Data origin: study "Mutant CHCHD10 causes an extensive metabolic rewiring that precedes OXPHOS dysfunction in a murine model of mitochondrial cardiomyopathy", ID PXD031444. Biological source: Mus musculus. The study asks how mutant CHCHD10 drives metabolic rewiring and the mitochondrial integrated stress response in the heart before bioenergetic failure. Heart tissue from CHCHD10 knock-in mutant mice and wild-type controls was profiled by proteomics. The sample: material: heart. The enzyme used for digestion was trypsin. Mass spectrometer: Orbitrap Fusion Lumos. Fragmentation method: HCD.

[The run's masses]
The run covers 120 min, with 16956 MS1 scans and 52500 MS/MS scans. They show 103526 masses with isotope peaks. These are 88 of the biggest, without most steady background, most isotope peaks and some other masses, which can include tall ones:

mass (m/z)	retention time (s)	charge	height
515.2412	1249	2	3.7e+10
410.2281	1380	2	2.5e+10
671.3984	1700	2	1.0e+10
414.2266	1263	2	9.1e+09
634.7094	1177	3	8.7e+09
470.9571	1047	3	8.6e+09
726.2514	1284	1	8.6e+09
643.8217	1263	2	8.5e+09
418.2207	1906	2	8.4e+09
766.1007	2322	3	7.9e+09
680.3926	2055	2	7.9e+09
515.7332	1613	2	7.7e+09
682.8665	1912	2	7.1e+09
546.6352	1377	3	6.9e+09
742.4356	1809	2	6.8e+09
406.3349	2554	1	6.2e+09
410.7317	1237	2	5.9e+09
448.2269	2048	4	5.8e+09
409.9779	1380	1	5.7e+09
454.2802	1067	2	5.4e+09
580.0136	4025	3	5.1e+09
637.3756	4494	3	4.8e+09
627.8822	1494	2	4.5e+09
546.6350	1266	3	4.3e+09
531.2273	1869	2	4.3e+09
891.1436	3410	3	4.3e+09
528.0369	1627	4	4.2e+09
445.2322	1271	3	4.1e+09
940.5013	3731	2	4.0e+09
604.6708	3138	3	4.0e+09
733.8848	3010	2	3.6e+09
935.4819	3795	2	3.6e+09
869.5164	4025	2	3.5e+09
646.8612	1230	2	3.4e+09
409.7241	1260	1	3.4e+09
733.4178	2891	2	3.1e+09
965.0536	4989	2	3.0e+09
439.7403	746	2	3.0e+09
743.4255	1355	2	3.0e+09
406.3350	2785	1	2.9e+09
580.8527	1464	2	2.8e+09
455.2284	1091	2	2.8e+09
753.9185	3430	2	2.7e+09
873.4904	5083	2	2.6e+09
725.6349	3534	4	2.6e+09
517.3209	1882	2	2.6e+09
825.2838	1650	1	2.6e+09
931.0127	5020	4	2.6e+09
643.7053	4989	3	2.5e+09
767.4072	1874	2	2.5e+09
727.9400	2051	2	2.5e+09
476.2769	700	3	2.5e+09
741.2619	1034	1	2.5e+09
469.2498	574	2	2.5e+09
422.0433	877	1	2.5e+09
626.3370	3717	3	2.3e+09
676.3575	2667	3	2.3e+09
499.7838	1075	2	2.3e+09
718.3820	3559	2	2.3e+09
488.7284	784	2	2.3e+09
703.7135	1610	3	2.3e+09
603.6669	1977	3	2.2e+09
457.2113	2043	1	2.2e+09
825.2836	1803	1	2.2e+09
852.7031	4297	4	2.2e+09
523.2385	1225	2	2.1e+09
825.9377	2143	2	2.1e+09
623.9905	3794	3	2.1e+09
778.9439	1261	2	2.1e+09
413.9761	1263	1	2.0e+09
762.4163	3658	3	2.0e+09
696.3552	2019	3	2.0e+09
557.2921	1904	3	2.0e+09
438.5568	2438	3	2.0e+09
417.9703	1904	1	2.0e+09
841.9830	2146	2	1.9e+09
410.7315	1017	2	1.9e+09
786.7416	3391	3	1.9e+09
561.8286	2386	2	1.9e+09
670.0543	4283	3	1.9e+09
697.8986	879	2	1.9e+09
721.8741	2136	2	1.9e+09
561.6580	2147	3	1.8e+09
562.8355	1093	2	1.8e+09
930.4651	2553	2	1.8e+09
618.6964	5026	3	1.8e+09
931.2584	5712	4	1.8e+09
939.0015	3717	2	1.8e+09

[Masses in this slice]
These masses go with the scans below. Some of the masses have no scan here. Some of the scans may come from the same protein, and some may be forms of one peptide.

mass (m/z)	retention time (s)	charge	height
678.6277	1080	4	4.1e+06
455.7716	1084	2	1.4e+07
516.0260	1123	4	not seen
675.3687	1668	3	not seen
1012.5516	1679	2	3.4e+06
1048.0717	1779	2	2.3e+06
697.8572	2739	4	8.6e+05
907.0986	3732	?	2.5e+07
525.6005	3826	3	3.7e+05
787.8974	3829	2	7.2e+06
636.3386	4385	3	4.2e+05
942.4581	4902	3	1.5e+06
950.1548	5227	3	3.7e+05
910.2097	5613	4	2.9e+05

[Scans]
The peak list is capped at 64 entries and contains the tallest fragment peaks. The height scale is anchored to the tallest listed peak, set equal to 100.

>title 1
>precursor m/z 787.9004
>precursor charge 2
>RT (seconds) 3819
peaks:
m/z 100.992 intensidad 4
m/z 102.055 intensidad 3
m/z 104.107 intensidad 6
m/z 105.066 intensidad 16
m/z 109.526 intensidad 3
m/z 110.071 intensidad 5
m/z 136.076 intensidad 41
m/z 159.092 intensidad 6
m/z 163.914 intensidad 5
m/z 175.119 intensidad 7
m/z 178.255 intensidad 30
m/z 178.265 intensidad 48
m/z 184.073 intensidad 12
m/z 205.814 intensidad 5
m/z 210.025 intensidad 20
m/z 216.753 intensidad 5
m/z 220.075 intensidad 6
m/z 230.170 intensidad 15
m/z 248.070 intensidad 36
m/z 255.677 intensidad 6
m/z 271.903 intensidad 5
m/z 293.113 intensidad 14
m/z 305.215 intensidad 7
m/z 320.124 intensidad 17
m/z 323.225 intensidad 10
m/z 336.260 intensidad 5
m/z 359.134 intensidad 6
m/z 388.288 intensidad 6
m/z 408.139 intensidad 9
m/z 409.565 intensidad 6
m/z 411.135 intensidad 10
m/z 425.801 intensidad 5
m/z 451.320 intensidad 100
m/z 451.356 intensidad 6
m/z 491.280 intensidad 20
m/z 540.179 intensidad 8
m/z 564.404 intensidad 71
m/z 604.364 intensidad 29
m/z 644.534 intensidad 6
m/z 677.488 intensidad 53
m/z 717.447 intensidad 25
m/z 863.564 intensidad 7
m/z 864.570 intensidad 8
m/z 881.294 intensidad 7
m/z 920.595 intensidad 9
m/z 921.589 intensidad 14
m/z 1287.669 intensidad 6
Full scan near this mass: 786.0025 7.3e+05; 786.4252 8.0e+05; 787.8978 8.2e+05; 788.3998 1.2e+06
Candidates:
1. SC[Carbamidomethyl]YEDGWLIK[TMTpro], secure, 99%
From: Glycine cleavage system H protein, mitochondrial (Gcsh, Q91WK5)
Fragment ions: 451.320 [y1] | 564.404 [y2] | 677.488 [y3] | 136.076 [immonium Y] | 248.070 [b2] | 293.113 [int(YE)] | 411.135 [b3] | 408.139 [int(YED)] | 920.595 [y5] | 540.179 [b4] | 864.570 [y4 iso1] | 863.564 [y4] | 305.215 [tag ion] | 159.092 [immonium W] | 220.075 [a2] | 359.134 [int(DGW)] | 102.055 [immonium E]

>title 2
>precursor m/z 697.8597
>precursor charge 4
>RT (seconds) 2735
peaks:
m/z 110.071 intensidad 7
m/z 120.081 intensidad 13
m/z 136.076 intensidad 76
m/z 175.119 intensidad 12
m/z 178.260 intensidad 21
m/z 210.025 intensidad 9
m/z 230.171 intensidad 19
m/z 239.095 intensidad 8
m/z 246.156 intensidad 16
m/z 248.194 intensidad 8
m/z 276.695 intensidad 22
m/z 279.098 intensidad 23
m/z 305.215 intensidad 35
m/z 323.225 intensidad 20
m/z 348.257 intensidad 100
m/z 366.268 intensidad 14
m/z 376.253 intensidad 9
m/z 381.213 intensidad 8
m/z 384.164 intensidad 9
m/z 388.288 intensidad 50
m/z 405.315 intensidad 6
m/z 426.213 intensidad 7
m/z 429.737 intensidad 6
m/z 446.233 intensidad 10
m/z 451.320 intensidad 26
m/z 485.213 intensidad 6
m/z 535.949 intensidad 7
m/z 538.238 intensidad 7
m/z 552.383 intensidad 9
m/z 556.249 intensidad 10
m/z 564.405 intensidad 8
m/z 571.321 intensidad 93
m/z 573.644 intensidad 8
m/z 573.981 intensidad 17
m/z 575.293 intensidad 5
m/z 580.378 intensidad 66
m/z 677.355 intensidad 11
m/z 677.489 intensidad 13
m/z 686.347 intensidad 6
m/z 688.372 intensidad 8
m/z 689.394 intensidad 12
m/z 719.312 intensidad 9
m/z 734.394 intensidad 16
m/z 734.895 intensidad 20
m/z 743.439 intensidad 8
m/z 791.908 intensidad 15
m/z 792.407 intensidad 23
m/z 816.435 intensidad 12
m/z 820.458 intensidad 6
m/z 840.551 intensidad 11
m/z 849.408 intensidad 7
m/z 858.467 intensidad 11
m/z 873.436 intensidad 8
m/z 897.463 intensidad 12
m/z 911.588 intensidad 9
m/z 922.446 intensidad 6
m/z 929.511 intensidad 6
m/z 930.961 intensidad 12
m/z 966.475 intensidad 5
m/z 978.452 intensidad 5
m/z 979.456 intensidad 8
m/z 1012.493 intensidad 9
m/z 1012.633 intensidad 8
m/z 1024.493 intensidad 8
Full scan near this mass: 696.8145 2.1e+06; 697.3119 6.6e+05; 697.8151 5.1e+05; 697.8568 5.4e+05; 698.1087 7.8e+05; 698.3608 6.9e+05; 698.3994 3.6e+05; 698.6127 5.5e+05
Candidates:
1. K[TMTpro]FYDANYDGK[TMTpro]EYDPVEAR, secure, 98%
From: Microtubule-associated protein RP/EB family member 2 (Mapre2, Q8R001)
Fragment ions: 571.321 [y5] | 136.076 [immonium Y] | 580.378 [b2] | 305.215 [tag ion] | 792.407 [y11²⁺ iso1] | 734.895 [y10²⁺ iso1] | 246.156 [y2] | 734.394 [y10²⁺] | 791.908 [y11²⁺] | 120.081 [immonium F] | 175.119 [y1] | 897.463 [b10-NH3²⁺] | 858.467 [b4] | 552.383 [a2] | 873.436 [y12²⁺] | 743.439 [b3] | 849.408 [y7] | 429.737 [b4²⁺] | 405.315 [a1] | 929.511 [b5] | 686.347 [y6] | 978.452 [y8]

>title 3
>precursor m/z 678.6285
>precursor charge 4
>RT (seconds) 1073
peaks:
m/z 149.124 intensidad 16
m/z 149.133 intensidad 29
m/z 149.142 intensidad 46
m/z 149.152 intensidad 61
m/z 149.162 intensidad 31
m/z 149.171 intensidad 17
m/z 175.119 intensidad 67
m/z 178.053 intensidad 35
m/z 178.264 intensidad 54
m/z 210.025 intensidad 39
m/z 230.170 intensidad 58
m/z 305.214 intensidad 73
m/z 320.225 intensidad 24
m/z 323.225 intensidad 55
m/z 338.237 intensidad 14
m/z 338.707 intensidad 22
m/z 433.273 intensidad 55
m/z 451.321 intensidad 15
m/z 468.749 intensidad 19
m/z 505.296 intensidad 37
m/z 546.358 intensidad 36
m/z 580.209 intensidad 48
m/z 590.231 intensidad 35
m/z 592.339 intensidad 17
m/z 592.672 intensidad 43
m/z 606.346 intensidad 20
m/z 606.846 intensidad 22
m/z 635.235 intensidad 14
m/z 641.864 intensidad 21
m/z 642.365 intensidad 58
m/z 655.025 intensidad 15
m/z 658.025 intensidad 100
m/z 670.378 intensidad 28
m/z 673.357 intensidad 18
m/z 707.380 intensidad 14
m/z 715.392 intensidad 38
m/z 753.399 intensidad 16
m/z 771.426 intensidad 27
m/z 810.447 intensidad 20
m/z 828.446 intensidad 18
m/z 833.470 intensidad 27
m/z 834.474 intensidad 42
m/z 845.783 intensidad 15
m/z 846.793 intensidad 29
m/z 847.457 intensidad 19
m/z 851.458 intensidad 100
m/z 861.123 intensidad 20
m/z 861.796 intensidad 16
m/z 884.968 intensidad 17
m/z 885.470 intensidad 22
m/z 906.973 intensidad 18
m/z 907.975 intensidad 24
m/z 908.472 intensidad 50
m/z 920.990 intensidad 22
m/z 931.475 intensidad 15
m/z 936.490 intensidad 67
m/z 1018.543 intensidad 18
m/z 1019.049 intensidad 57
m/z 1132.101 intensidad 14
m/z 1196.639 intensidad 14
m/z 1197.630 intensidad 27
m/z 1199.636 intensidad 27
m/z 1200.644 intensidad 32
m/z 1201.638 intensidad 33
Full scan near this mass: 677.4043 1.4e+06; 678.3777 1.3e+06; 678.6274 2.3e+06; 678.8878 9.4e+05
Candidates: not identified

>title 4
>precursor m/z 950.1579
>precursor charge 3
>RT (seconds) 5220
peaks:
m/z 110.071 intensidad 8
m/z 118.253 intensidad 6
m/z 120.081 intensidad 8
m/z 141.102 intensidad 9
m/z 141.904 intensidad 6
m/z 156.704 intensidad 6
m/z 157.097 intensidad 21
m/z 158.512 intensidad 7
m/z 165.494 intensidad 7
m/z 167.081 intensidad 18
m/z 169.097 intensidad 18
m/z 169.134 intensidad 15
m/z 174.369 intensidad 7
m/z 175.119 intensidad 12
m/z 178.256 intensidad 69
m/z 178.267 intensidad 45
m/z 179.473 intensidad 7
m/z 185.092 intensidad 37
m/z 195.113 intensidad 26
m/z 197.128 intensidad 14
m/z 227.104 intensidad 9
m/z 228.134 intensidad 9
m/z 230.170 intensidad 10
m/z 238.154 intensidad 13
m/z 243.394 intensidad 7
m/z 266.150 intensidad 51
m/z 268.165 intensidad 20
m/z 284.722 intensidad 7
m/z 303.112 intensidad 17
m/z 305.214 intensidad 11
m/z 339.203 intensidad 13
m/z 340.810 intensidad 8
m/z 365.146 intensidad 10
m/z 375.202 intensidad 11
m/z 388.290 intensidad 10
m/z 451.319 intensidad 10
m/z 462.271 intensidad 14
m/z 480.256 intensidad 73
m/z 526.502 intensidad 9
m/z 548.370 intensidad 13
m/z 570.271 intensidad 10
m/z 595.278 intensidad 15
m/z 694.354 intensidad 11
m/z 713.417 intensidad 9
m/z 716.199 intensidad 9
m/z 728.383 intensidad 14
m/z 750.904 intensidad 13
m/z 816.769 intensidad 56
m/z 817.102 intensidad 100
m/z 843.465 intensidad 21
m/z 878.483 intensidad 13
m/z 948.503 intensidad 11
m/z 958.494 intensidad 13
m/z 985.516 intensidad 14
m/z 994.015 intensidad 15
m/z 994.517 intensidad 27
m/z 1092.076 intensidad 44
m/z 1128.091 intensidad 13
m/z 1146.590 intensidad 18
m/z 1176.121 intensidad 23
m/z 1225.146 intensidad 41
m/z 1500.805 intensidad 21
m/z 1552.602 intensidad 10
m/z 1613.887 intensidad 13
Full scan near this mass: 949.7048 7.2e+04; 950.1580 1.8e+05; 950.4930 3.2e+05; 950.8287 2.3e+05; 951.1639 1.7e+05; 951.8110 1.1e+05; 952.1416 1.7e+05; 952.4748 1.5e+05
Candidates:
1. [Acetyl]-SSPSPPAPVAC[Carbamidomethyl]AAISASEK[TMTpro]VDGFTR, probable, 90%
From: Serine/threonine-protein phosphatase 2A 56 kDa regulatory subunit alpha isoform (Ppp2r5a, Q6PD03)
Fragment ions: 480.256 [y4] | 266.150 [int(PPA)] | 1092.076 [y18²⁺] | 994.517 [y16²⁺ iso1] | 1176.121 [y20²⁺] | 1500.805 [y11] | 268.165 [int(APV)] | 303.112 [int(AC[Carbamidomethyl]A)] | 994.015 [y16²⁺] | 595.278 [b6] | 462.271 [int(PPAPV)] | 958.494 [y15²⁺] | 339.203 [int(APVA)] | 878.483 [y14²⁺] | 750.904 [y11²⁺] | 1613.887 [y12] | 175.119 [y1] | 694.354 [y6] | 305.214 [tag ion] | 570.271 [int(PVAC[Carbamidomethyl]AA)] | 120.081 [immonium F]

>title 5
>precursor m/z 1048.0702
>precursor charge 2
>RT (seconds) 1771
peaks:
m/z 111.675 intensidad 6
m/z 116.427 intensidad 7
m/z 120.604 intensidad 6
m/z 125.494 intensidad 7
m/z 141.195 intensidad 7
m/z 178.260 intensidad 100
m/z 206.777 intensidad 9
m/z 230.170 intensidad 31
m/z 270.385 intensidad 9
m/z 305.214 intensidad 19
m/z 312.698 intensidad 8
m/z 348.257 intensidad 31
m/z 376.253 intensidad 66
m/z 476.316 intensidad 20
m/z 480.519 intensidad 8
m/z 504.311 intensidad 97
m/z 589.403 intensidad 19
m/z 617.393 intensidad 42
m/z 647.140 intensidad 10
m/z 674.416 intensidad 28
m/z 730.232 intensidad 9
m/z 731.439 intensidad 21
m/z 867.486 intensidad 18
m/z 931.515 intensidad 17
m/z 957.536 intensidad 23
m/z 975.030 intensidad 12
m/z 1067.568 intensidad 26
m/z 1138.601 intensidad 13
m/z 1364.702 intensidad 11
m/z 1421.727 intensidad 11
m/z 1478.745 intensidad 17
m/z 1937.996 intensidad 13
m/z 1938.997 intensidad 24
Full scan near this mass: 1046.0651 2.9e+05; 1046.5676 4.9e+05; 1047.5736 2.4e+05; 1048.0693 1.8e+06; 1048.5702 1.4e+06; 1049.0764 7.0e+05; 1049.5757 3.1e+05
Candidates:
1. [TMTpro]-AQIGGPEAGK[TMTpro]SEQSGA, secure, 99%
From: Heat shock protein beta-1 (Hspb1, P14602)
Fragment ions: 504.311 [b2] | 376.253 [b1] | 617.393 [b3] | 348.257 [a1] | 674.416 [b4] | 1067.568 [y8] | 957.536 [b7] | 731.439 [b5] | 476.316 [a2] | 305.214 [tag ion] | 589.403 [a3] | 867.486 [b12²⁺] | 1478.745 [y13] | 931.515 [b13²⁺] | 1138.601 [y9] | 975.030 [b14²⁺] | 1364.702 [y11] | 1421.727 [y12]

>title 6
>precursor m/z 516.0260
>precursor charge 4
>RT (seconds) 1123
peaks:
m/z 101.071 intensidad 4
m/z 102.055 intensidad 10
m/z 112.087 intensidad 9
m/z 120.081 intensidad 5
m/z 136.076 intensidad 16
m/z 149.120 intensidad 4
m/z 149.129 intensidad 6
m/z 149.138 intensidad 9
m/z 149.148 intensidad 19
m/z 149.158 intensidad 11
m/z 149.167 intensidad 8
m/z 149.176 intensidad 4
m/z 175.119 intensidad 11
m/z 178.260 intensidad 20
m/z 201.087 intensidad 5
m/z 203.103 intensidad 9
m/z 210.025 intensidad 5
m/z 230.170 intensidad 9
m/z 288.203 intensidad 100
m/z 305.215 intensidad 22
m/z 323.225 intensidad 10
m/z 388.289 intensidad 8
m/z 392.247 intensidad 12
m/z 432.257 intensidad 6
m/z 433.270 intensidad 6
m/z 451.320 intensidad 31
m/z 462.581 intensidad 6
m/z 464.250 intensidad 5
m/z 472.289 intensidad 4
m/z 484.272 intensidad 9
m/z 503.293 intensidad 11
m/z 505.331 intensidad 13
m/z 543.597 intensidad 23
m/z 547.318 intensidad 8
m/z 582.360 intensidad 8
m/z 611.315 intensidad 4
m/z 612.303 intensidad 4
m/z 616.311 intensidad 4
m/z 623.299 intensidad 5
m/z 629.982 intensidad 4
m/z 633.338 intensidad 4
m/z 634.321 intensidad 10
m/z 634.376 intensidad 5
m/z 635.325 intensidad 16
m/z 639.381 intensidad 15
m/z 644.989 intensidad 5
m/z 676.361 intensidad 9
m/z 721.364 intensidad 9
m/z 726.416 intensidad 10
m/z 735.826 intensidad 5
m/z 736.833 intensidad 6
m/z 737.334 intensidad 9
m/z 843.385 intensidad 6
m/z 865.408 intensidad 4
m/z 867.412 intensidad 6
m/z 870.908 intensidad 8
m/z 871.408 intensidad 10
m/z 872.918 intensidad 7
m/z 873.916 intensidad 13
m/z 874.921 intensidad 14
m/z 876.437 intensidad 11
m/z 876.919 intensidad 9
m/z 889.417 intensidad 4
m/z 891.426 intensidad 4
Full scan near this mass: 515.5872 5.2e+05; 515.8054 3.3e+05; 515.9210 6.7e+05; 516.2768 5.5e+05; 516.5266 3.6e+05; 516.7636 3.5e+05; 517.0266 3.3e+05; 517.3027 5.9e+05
Candidates:
1. [TMTpro]-QNEFRDEAC[Carbamidomethyl]RK[TMTpro], probable, 90%
From: Small ribosomal subunit protein mS37 (Chchd1, Q9CQA6)
Fragment ions: 451.320 [y1] | 305.215 [tag ion] | 102.055 [immonium E] | 484.272 [y5²⁺] | 676.361 [b3] | 112.087 [immonium R-NH3] | 547.318 [b2] | 462.581 [y8³⁺] | 433.270 [b1] | 120.081 [immonium F] | 101.071 [immonium Q] | 611.315 [y7-NH3²⁺] | 612.303 [b7²⁺]

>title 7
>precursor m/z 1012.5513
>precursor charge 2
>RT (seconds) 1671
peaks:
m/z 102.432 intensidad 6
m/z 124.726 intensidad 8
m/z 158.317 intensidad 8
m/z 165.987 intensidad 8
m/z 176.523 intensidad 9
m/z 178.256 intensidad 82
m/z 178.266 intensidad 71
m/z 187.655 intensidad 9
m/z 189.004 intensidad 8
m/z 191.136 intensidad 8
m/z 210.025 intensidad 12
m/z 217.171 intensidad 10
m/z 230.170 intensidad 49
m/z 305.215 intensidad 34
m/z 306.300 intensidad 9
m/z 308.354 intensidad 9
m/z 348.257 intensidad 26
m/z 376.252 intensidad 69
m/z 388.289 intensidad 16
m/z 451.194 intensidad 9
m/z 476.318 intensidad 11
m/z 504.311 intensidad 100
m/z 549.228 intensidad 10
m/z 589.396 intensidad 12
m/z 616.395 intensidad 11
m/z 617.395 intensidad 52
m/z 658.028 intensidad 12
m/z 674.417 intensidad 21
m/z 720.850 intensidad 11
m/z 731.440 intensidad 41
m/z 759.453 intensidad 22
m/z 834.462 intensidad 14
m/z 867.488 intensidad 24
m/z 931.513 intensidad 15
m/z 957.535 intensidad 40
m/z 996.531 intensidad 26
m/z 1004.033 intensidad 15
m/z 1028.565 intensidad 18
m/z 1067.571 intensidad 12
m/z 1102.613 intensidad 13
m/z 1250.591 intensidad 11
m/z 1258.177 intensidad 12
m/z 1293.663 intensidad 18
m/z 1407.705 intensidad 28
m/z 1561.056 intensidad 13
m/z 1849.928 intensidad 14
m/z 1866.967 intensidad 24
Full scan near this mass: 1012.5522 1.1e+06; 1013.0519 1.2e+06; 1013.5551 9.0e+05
Against scan 5, this peptide measures about 71.04 Da lighter. The peaks in common include scan 5's b1, b2, b3, b4, b5, b7, b12²⁺ and b13²⁺. Moved by the same mass: that scan's y8 to 996.531 (y7 here), y9 to 1067.571 (y8 here), y11 to 1293.663 (y10 here), y13 to 1407.705 (y12 here).
Candidates:
1. [TMTpro]-AQIGGPEAGK[TMTpro]SEQSG, secure, 99%
From: Heat shock protein beta-1 (Hspb1, P14602)
Fragment ions: 504.311 [b2] | 376.252 [b1] | 617.395 [b3] | 731.440 [b5] | 957.535 [b7] | 305.215 [tag ion] | 1407.705 [y12] | 348.257 [a1] | 996.531 [y7] | 867.488 [b12²⁺] | 759.453 [b10²⁺] | 674.417 [b4] | 1028.565 [b8] | 1293.663 [y10] | 1004.033 [precursor-NH3²⁺] | 931.513 [b13²⁺] | 589.396 [a3] | 1067.571 [y8] | 476.318 [a2]

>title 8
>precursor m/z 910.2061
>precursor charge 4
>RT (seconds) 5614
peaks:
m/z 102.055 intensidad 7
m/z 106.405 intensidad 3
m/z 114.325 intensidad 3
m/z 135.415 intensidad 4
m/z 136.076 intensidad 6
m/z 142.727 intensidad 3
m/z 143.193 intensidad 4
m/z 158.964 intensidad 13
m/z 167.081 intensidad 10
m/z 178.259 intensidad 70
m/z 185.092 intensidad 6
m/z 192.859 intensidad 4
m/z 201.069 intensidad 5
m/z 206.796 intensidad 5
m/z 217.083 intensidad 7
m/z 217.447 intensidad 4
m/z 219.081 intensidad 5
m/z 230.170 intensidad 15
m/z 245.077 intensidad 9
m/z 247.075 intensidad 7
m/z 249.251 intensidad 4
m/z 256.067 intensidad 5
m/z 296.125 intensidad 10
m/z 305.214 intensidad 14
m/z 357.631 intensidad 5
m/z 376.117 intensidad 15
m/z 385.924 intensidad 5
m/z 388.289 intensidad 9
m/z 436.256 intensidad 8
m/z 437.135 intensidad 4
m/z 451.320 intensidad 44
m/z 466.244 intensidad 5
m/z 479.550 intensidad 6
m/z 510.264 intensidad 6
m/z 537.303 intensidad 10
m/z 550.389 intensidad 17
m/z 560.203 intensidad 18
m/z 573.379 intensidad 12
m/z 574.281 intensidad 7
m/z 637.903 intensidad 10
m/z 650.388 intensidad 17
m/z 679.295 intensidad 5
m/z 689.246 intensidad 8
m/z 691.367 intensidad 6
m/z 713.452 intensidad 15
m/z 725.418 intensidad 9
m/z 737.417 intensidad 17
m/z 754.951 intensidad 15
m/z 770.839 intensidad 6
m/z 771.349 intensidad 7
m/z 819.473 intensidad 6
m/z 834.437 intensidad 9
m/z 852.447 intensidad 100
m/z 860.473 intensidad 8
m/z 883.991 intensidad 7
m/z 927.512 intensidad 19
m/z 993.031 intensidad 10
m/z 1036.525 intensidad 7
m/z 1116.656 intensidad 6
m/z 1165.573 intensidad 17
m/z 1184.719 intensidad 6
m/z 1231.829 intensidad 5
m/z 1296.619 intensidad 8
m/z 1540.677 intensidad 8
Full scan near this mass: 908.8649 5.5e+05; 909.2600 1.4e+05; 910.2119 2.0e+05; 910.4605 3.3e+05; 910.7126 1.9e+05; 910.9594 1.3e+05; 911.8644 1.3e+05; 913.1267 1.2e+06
Candidates:
1. [TMTpro]-MTLSDPSEMDELMSEEAYEK[TMTpro]YVK[TMTpro], probable, 90%
From: Glycine cleavage system H protein, mitochondrial (Gcsh, Q91WK5)
Fragment ions: 852.447 [b5] | 451.320 [y1] | 927.512 [y10²⁺] | 560.203 [int(PSEMD)] | 650.388 [b3] | 1165.573 [b8] | 550.389 [y2] | 737.417 [b4] | 376.117 [int(EMD)] | 713.452 [y3] | 754.951 [y7²⁺] | 305.214 [tag ion] | 573.379 [y4²⁺] | 993.031 [y11²⁺] | 537.303 [b2] | 637.903 [y5²⁺] | 167.081 [int(PS-H2O)] | 725.418 [int(YEK[TMTpro])] | 834.437 [b5-H2O] | 245.077 [int(DE)] | 1540.677 [b11] | 436.256 [b1] | 1296.619 [b9] | 689.246 [int(PSEMDE)] | 883.991 [y9²⁺] | 102.055 [immonium E] | 217.083 [int(SE)] | 1036.525 [b7] | 247.075 [int(MD)] | 136.076 [immonium Y] | 185.092 [int(PS)] | 819.473 [y8²⁺] | 219.081 [int(MS)] | 201.069 [int(MS-H2O)]

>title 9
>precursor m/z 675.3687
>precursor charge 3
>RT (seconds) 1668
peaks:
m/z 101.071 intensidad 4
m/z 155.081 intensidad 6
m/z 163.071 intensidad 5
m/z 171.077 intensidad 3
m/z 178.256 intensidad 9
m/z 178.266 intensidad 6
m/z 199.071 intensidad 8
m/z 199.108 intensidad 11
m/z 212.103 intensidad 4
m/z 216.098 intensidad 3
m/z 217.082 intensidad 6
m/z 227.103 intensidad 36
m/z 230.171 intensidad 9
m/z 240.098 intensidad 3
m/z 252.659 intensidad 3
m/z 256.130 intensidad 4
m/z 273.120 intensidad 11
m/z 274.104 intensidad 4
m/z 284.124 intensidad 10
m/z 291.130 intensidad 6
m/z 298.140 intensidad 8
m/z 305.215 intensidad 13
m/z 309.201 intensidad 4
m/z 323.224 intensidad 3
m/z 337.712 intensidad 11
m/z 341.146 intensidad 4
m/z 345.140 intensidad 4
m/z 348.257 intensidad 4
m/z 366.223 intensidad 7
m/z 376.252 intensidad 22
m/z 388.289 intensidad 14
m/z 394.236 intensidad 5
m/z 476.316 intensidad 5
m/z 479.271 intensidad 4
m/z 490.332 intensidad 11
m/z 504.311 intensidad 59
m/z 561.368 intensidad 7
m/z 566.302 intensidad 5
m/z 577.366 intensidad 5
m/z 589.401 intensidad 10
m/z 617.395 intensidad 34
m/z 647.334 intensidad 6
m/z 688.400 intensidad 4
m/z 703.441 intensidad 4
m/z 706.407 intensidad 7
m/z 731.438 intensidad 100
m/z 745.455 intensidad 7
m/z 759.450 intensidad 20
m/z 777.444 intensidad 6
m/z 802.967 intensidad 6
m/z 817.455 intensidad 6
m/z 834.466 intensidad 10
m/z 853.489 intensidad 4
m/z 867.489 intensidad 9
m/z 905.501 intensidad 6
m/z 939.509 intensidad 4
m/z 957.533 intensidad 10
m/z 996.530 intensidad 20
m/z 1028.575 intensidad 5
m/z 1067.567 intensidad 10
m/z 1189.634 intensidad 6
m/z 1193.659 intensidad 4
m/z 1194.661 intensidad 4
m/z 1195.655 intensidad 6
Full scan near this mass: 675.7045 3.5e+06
Same neutral mass as scan 7, at another charge and at about the same time. Recurring here: that scan's b3, b5, b7, b8, b10²⁺, b12²⁺, y7 and y8.
Candidates:
1. [TMTpro]-AQIGGPEAGK[TMTpro]SEQSG, secure, 99%
From: Heat shock protein beta-1 (Hspb1, P14602)
Fragment ions: 731.438 [b5] | 504.311 [b2] | 227.103 [int(PE)] | 617.395 [b3] | 376.252 [b1] | 759.450 [b10²⁺] | 996.530 [y7] | 305.215 [tag ion] | 490.332 [int(GK[TMTpro])] | 273.120 [y3-H2O] | 199.108 [int(PE-CO)] | 284.124 [int(GPE)] | 957.533 [b7] | 589.401 [a3] | 1067.567 [y8] | 867.489 [b12²⁺] | 199.071 [int(SE-H2O)] | 298.140 [int(PEA)] | 561.368 [int(AGK[TMTpro])] | 706.407 [int(GK[TMTpro]SE)] | 155.081 [int(GP)] | 291.130 [y3] | 802.967 [b11²⁺] | 777.444 [int(K[TMTpro]SEQ)] | 647.334 [y10²⁺] | 217.082 [int(SE)] | 163.071 [y2] | 1028.575 [b8] | 476.316 [a2] | 577.366 [int(GK[TMTpro]S)] | 101.071 [immonium Q] | 341.146 [int(GGPE)] | 345.140 [int(SEQ)] | 348.257 [a1] | 274.104 [y3-NH3] | 703.441 [a5] | 939.509 [y6] | 212.103 [int(GGP)] | 216.098 [int(QS)]

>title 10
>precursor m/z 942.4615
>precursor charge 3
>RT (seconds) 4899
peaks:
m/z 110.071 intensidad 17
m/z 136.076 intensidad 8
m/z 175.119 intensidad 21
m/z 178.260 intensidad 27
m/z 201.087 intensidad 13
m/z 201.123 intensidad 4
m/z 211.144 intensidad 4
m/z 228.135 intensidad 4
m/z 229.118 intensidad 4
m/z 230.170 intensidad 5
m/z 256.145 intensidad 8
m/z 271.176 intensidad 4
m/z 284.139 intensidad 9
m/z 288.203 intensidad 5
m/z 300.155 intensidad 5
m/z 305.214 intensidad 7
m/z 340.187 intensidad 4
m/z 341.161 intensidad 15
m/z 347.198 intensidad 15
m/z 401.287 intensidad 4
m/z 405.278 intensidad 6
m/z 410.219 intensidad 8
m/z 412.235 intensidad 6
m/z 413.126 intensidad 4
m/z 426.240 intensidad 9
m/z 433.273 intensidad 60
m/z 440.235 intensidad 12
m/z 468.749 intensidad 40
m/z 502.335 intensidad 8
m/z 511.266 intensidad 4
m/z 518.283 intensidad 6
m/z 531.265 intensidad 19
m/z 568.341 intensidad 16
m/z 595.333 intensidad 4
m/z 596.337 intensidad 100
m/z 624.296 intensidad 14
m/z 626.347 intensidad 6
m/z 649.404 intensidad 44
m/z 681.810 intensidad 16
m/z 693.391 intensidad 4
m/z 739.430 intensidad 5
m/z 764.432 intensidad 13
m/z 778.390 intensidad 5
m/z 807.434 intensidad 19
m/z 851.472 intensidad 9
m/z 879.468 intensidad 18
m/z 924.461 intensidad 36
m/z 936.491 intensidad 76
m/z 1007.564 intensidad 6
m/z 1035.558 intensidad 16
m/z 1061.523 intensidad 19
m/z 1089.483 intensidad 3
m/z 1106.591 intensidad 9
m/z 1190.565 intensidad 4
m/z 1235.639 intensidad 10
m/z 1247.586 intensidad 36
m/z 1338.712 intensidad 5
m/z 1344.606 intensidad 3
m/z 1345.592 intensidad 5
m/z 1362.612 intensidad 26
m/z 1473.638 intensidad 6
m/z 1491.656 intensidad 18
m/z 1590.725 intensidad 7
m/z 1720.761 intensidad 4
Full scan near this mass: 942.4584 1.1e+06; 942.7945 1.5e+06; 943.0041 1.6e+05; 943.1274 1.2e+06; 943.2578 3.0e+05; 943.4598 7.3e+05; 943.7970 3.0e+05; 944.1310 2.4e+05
Candidates:
1. [TMTpro]-QYPWGVAEVEN[Deamidated]GEHC[Carbamidomethyl]DFTILR, secure, 99%
From: Septin-7 (Septin7, O55131)
Fragment ions: 596.337 [b2] | 936.491 [b5] | 433.273 [b1] | 649.404 [y5] | 1247.586 [y10] | 924.461 [y7] | 1362.612 [y11] | 175.119 [y1] | 531.265 [y8²⁺] | 1061.523 [y8] | 1491.656 [y12] | 879.468 [b4] | 110.071 [immonium H] | 681.810 [y11²⁺] | 568.341 [a2] | 1035.558 [b6] | 341.161 [int(PWG)] | 624.296 [y10²⁺] | 201.087 [int(AE)] | 764.432 [y6] | 1235.639 [b8] | 1106.591 [b7] | 284.139 [int(PW)] | 851.472 [a4] | 256.145 [int(PW-CO)] | 502.335 [y4] | 136.076 [immonium Y] | 1590.725 [y13] | 305.214 [tag ion] | 1007.564 [a6] | 405.278 [a1] | 1473.638 [y12-H2O] | 288.203 [y2] | 1345.592 [y11-NH3] | 300.155 [int(VAE)] | 401.287 [y3] | 511.266 [int(PWGVA)] | 271.176 [y2-NH3] | 1190.565 [y9] | 201.123 [int(EV-CO)] | 693.391 [b3] | 413.126 [int(HC[Carbamidomethyl]D)] | 229.118 [int(EV)] | 228.135 [int(GVA)] | 1344.606 [y11-H2O]

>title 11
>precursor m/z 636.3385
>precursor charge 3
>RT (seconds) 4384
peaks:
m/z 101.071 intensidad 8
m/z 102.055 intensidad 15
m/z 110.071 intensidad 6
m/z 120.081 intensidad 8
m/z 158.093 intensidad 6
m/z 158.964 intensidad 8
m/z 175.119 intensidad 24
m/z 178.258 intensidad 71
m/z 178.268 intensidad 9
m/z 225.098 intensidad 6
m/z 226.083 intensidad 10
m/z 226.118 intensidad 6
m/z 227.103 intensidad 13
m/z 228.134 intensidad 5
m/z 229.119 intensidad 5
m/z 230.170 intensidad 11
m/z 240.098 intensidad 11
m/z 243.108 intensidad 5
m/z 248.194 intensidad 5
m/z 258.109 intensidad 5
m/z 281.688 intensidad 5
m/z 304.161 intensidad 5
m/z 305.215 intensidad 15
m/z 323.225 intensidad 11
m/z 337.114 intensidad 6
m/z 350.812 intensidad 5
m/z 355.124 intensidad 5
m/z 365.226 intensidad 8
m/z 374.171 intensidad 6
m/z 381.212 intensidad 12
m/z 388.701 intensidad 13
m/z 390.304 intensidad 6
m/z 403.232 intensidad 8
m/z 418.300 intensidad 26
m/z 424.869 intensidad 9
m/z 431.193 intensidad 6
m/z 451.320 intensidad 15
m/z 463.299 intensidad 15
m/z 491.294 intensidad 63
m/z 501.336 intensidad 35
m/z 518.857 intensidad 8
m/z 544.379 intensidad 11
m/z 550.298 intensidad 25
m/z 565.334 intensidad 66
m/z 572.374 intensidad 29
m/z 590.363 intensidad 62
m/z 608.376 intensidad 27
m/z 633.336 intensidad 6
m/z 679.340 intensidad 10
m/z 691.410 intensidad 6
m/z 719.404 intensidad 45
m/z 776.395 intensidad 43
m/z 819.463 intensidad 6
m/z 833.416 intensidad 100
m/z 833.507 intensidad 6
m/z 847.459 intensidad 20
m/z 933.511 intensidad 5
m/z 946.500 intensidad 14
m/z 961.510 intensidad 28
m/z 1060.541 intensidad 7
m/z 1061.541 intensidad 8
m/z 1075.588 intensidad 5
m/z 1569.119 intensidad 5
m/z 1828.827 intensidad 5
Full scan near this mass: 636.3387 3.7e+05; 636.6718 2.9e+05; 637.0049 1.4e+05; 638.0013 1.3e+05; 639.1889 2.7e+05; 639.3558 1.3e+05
Candidates:
1. [TMTpro]-WVEQNLGPEFVER, secure, 99%
From: 5'(3')-deoxyribonucleotidase, cytosolic type (Nt5c, Q9JM14)
Fragment ions: 833.416 [y7] | 491.294 [b1] | 590.363 [b2] | 719.404 [b3] | 776.395 [y6] | 961.510 [b5] | 550.298 [y4] | 175.119 [y1] | 847.459 [b4] | 102.055 [immonium E] | 305.215 [tag ion] | 463.299 [a1] | 946.500 [y8] | 388.701 [y6²⁺] | 227.103 [int(PE)] | 240.098 [int(EQ-H2O)] | 679.340 [y5] | 1061.541 [y9 iso1] | 403.232 [y3] | 120.081 [immonium F] | 101.071 [immonium Q] | 1060.541 [y9] | 374.171 [int(PEF)] | 158.093 [y1-NH3] | 691.410 [a3] | 431.193 [int(GPEF)] | 933.511 [a5] | 243.108 [int(QN)] | 258.109 [int(EQ)] | 304.161 [y2] | 228.134 [int(NL)] | 229.119 [int(VE)]

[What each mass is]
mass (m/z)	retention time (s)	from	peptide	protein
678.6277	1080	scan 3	unassigned	-
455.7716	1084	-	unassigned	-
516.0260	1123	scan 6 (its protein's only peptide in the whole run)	[TMTpro]-QNEFRDEAC[Carbamidomethyl]RK[TMTpro]	Chchd1 (rests on one peptide)
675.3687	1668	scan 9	[TMTpro]-AQIGGPEAGK[TMTpro]SEQSG	Hspb1
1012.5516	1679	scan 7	[TMTpro]-AQIGGPEAGK[TMTpro]SEQSG	Hspb1
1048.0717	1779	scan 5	[TMTpro]-AQIGGPEAGK[TMTpro]SEQSGA	Hspb1
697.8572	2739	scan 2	K[TMTpro]FYDANYDGK[TMTpro]EYDPVEAR	Mapre2
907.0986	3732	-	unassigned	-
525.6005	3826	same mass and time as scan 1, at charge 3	SC[Carbamidomethyl]YEDGWLIK[TMTpro]	Gcsh
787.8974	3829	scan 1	SC[Carbamidomethyl]YEDGWLIK[TMTpro]	Gcsh
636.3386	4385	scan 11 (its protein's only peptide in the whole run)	[TMTpro]-WVEQNLGPEFVER	Nt5c (rests on one peptide)
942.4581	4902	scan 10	[TMTpro]-QYPWGVAEVEN[Deamidated]GEHC[Carbamidomethyl]DFTILR	Septin7
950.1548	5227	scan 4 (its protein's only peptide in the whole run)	[Acetyl]-SSPSPPAPVAC[Carbamidomethyl]AAISASEK[TMTpro]VDGFTR	Ppp2r5a (rests on one peptide)
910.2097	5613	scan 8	[TMTpro]-MTLSDPSEMDELMSEEAYEK[TMTpro]YVK[TMTpro]	Gcsh

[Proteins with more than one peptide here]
- Scans 1 and 8: 2 peptides of Glycine cleavage system H protein, mitochondrial (Gcsh, Q91WK5). These scans cover residues 134-166 of its 170 residues.
- Scans 5, 7 and 9: 2 peptides of Heat shock protein beta-1 (Hspb1, P14602). These scans cover residues 193-208 of its 209 residues.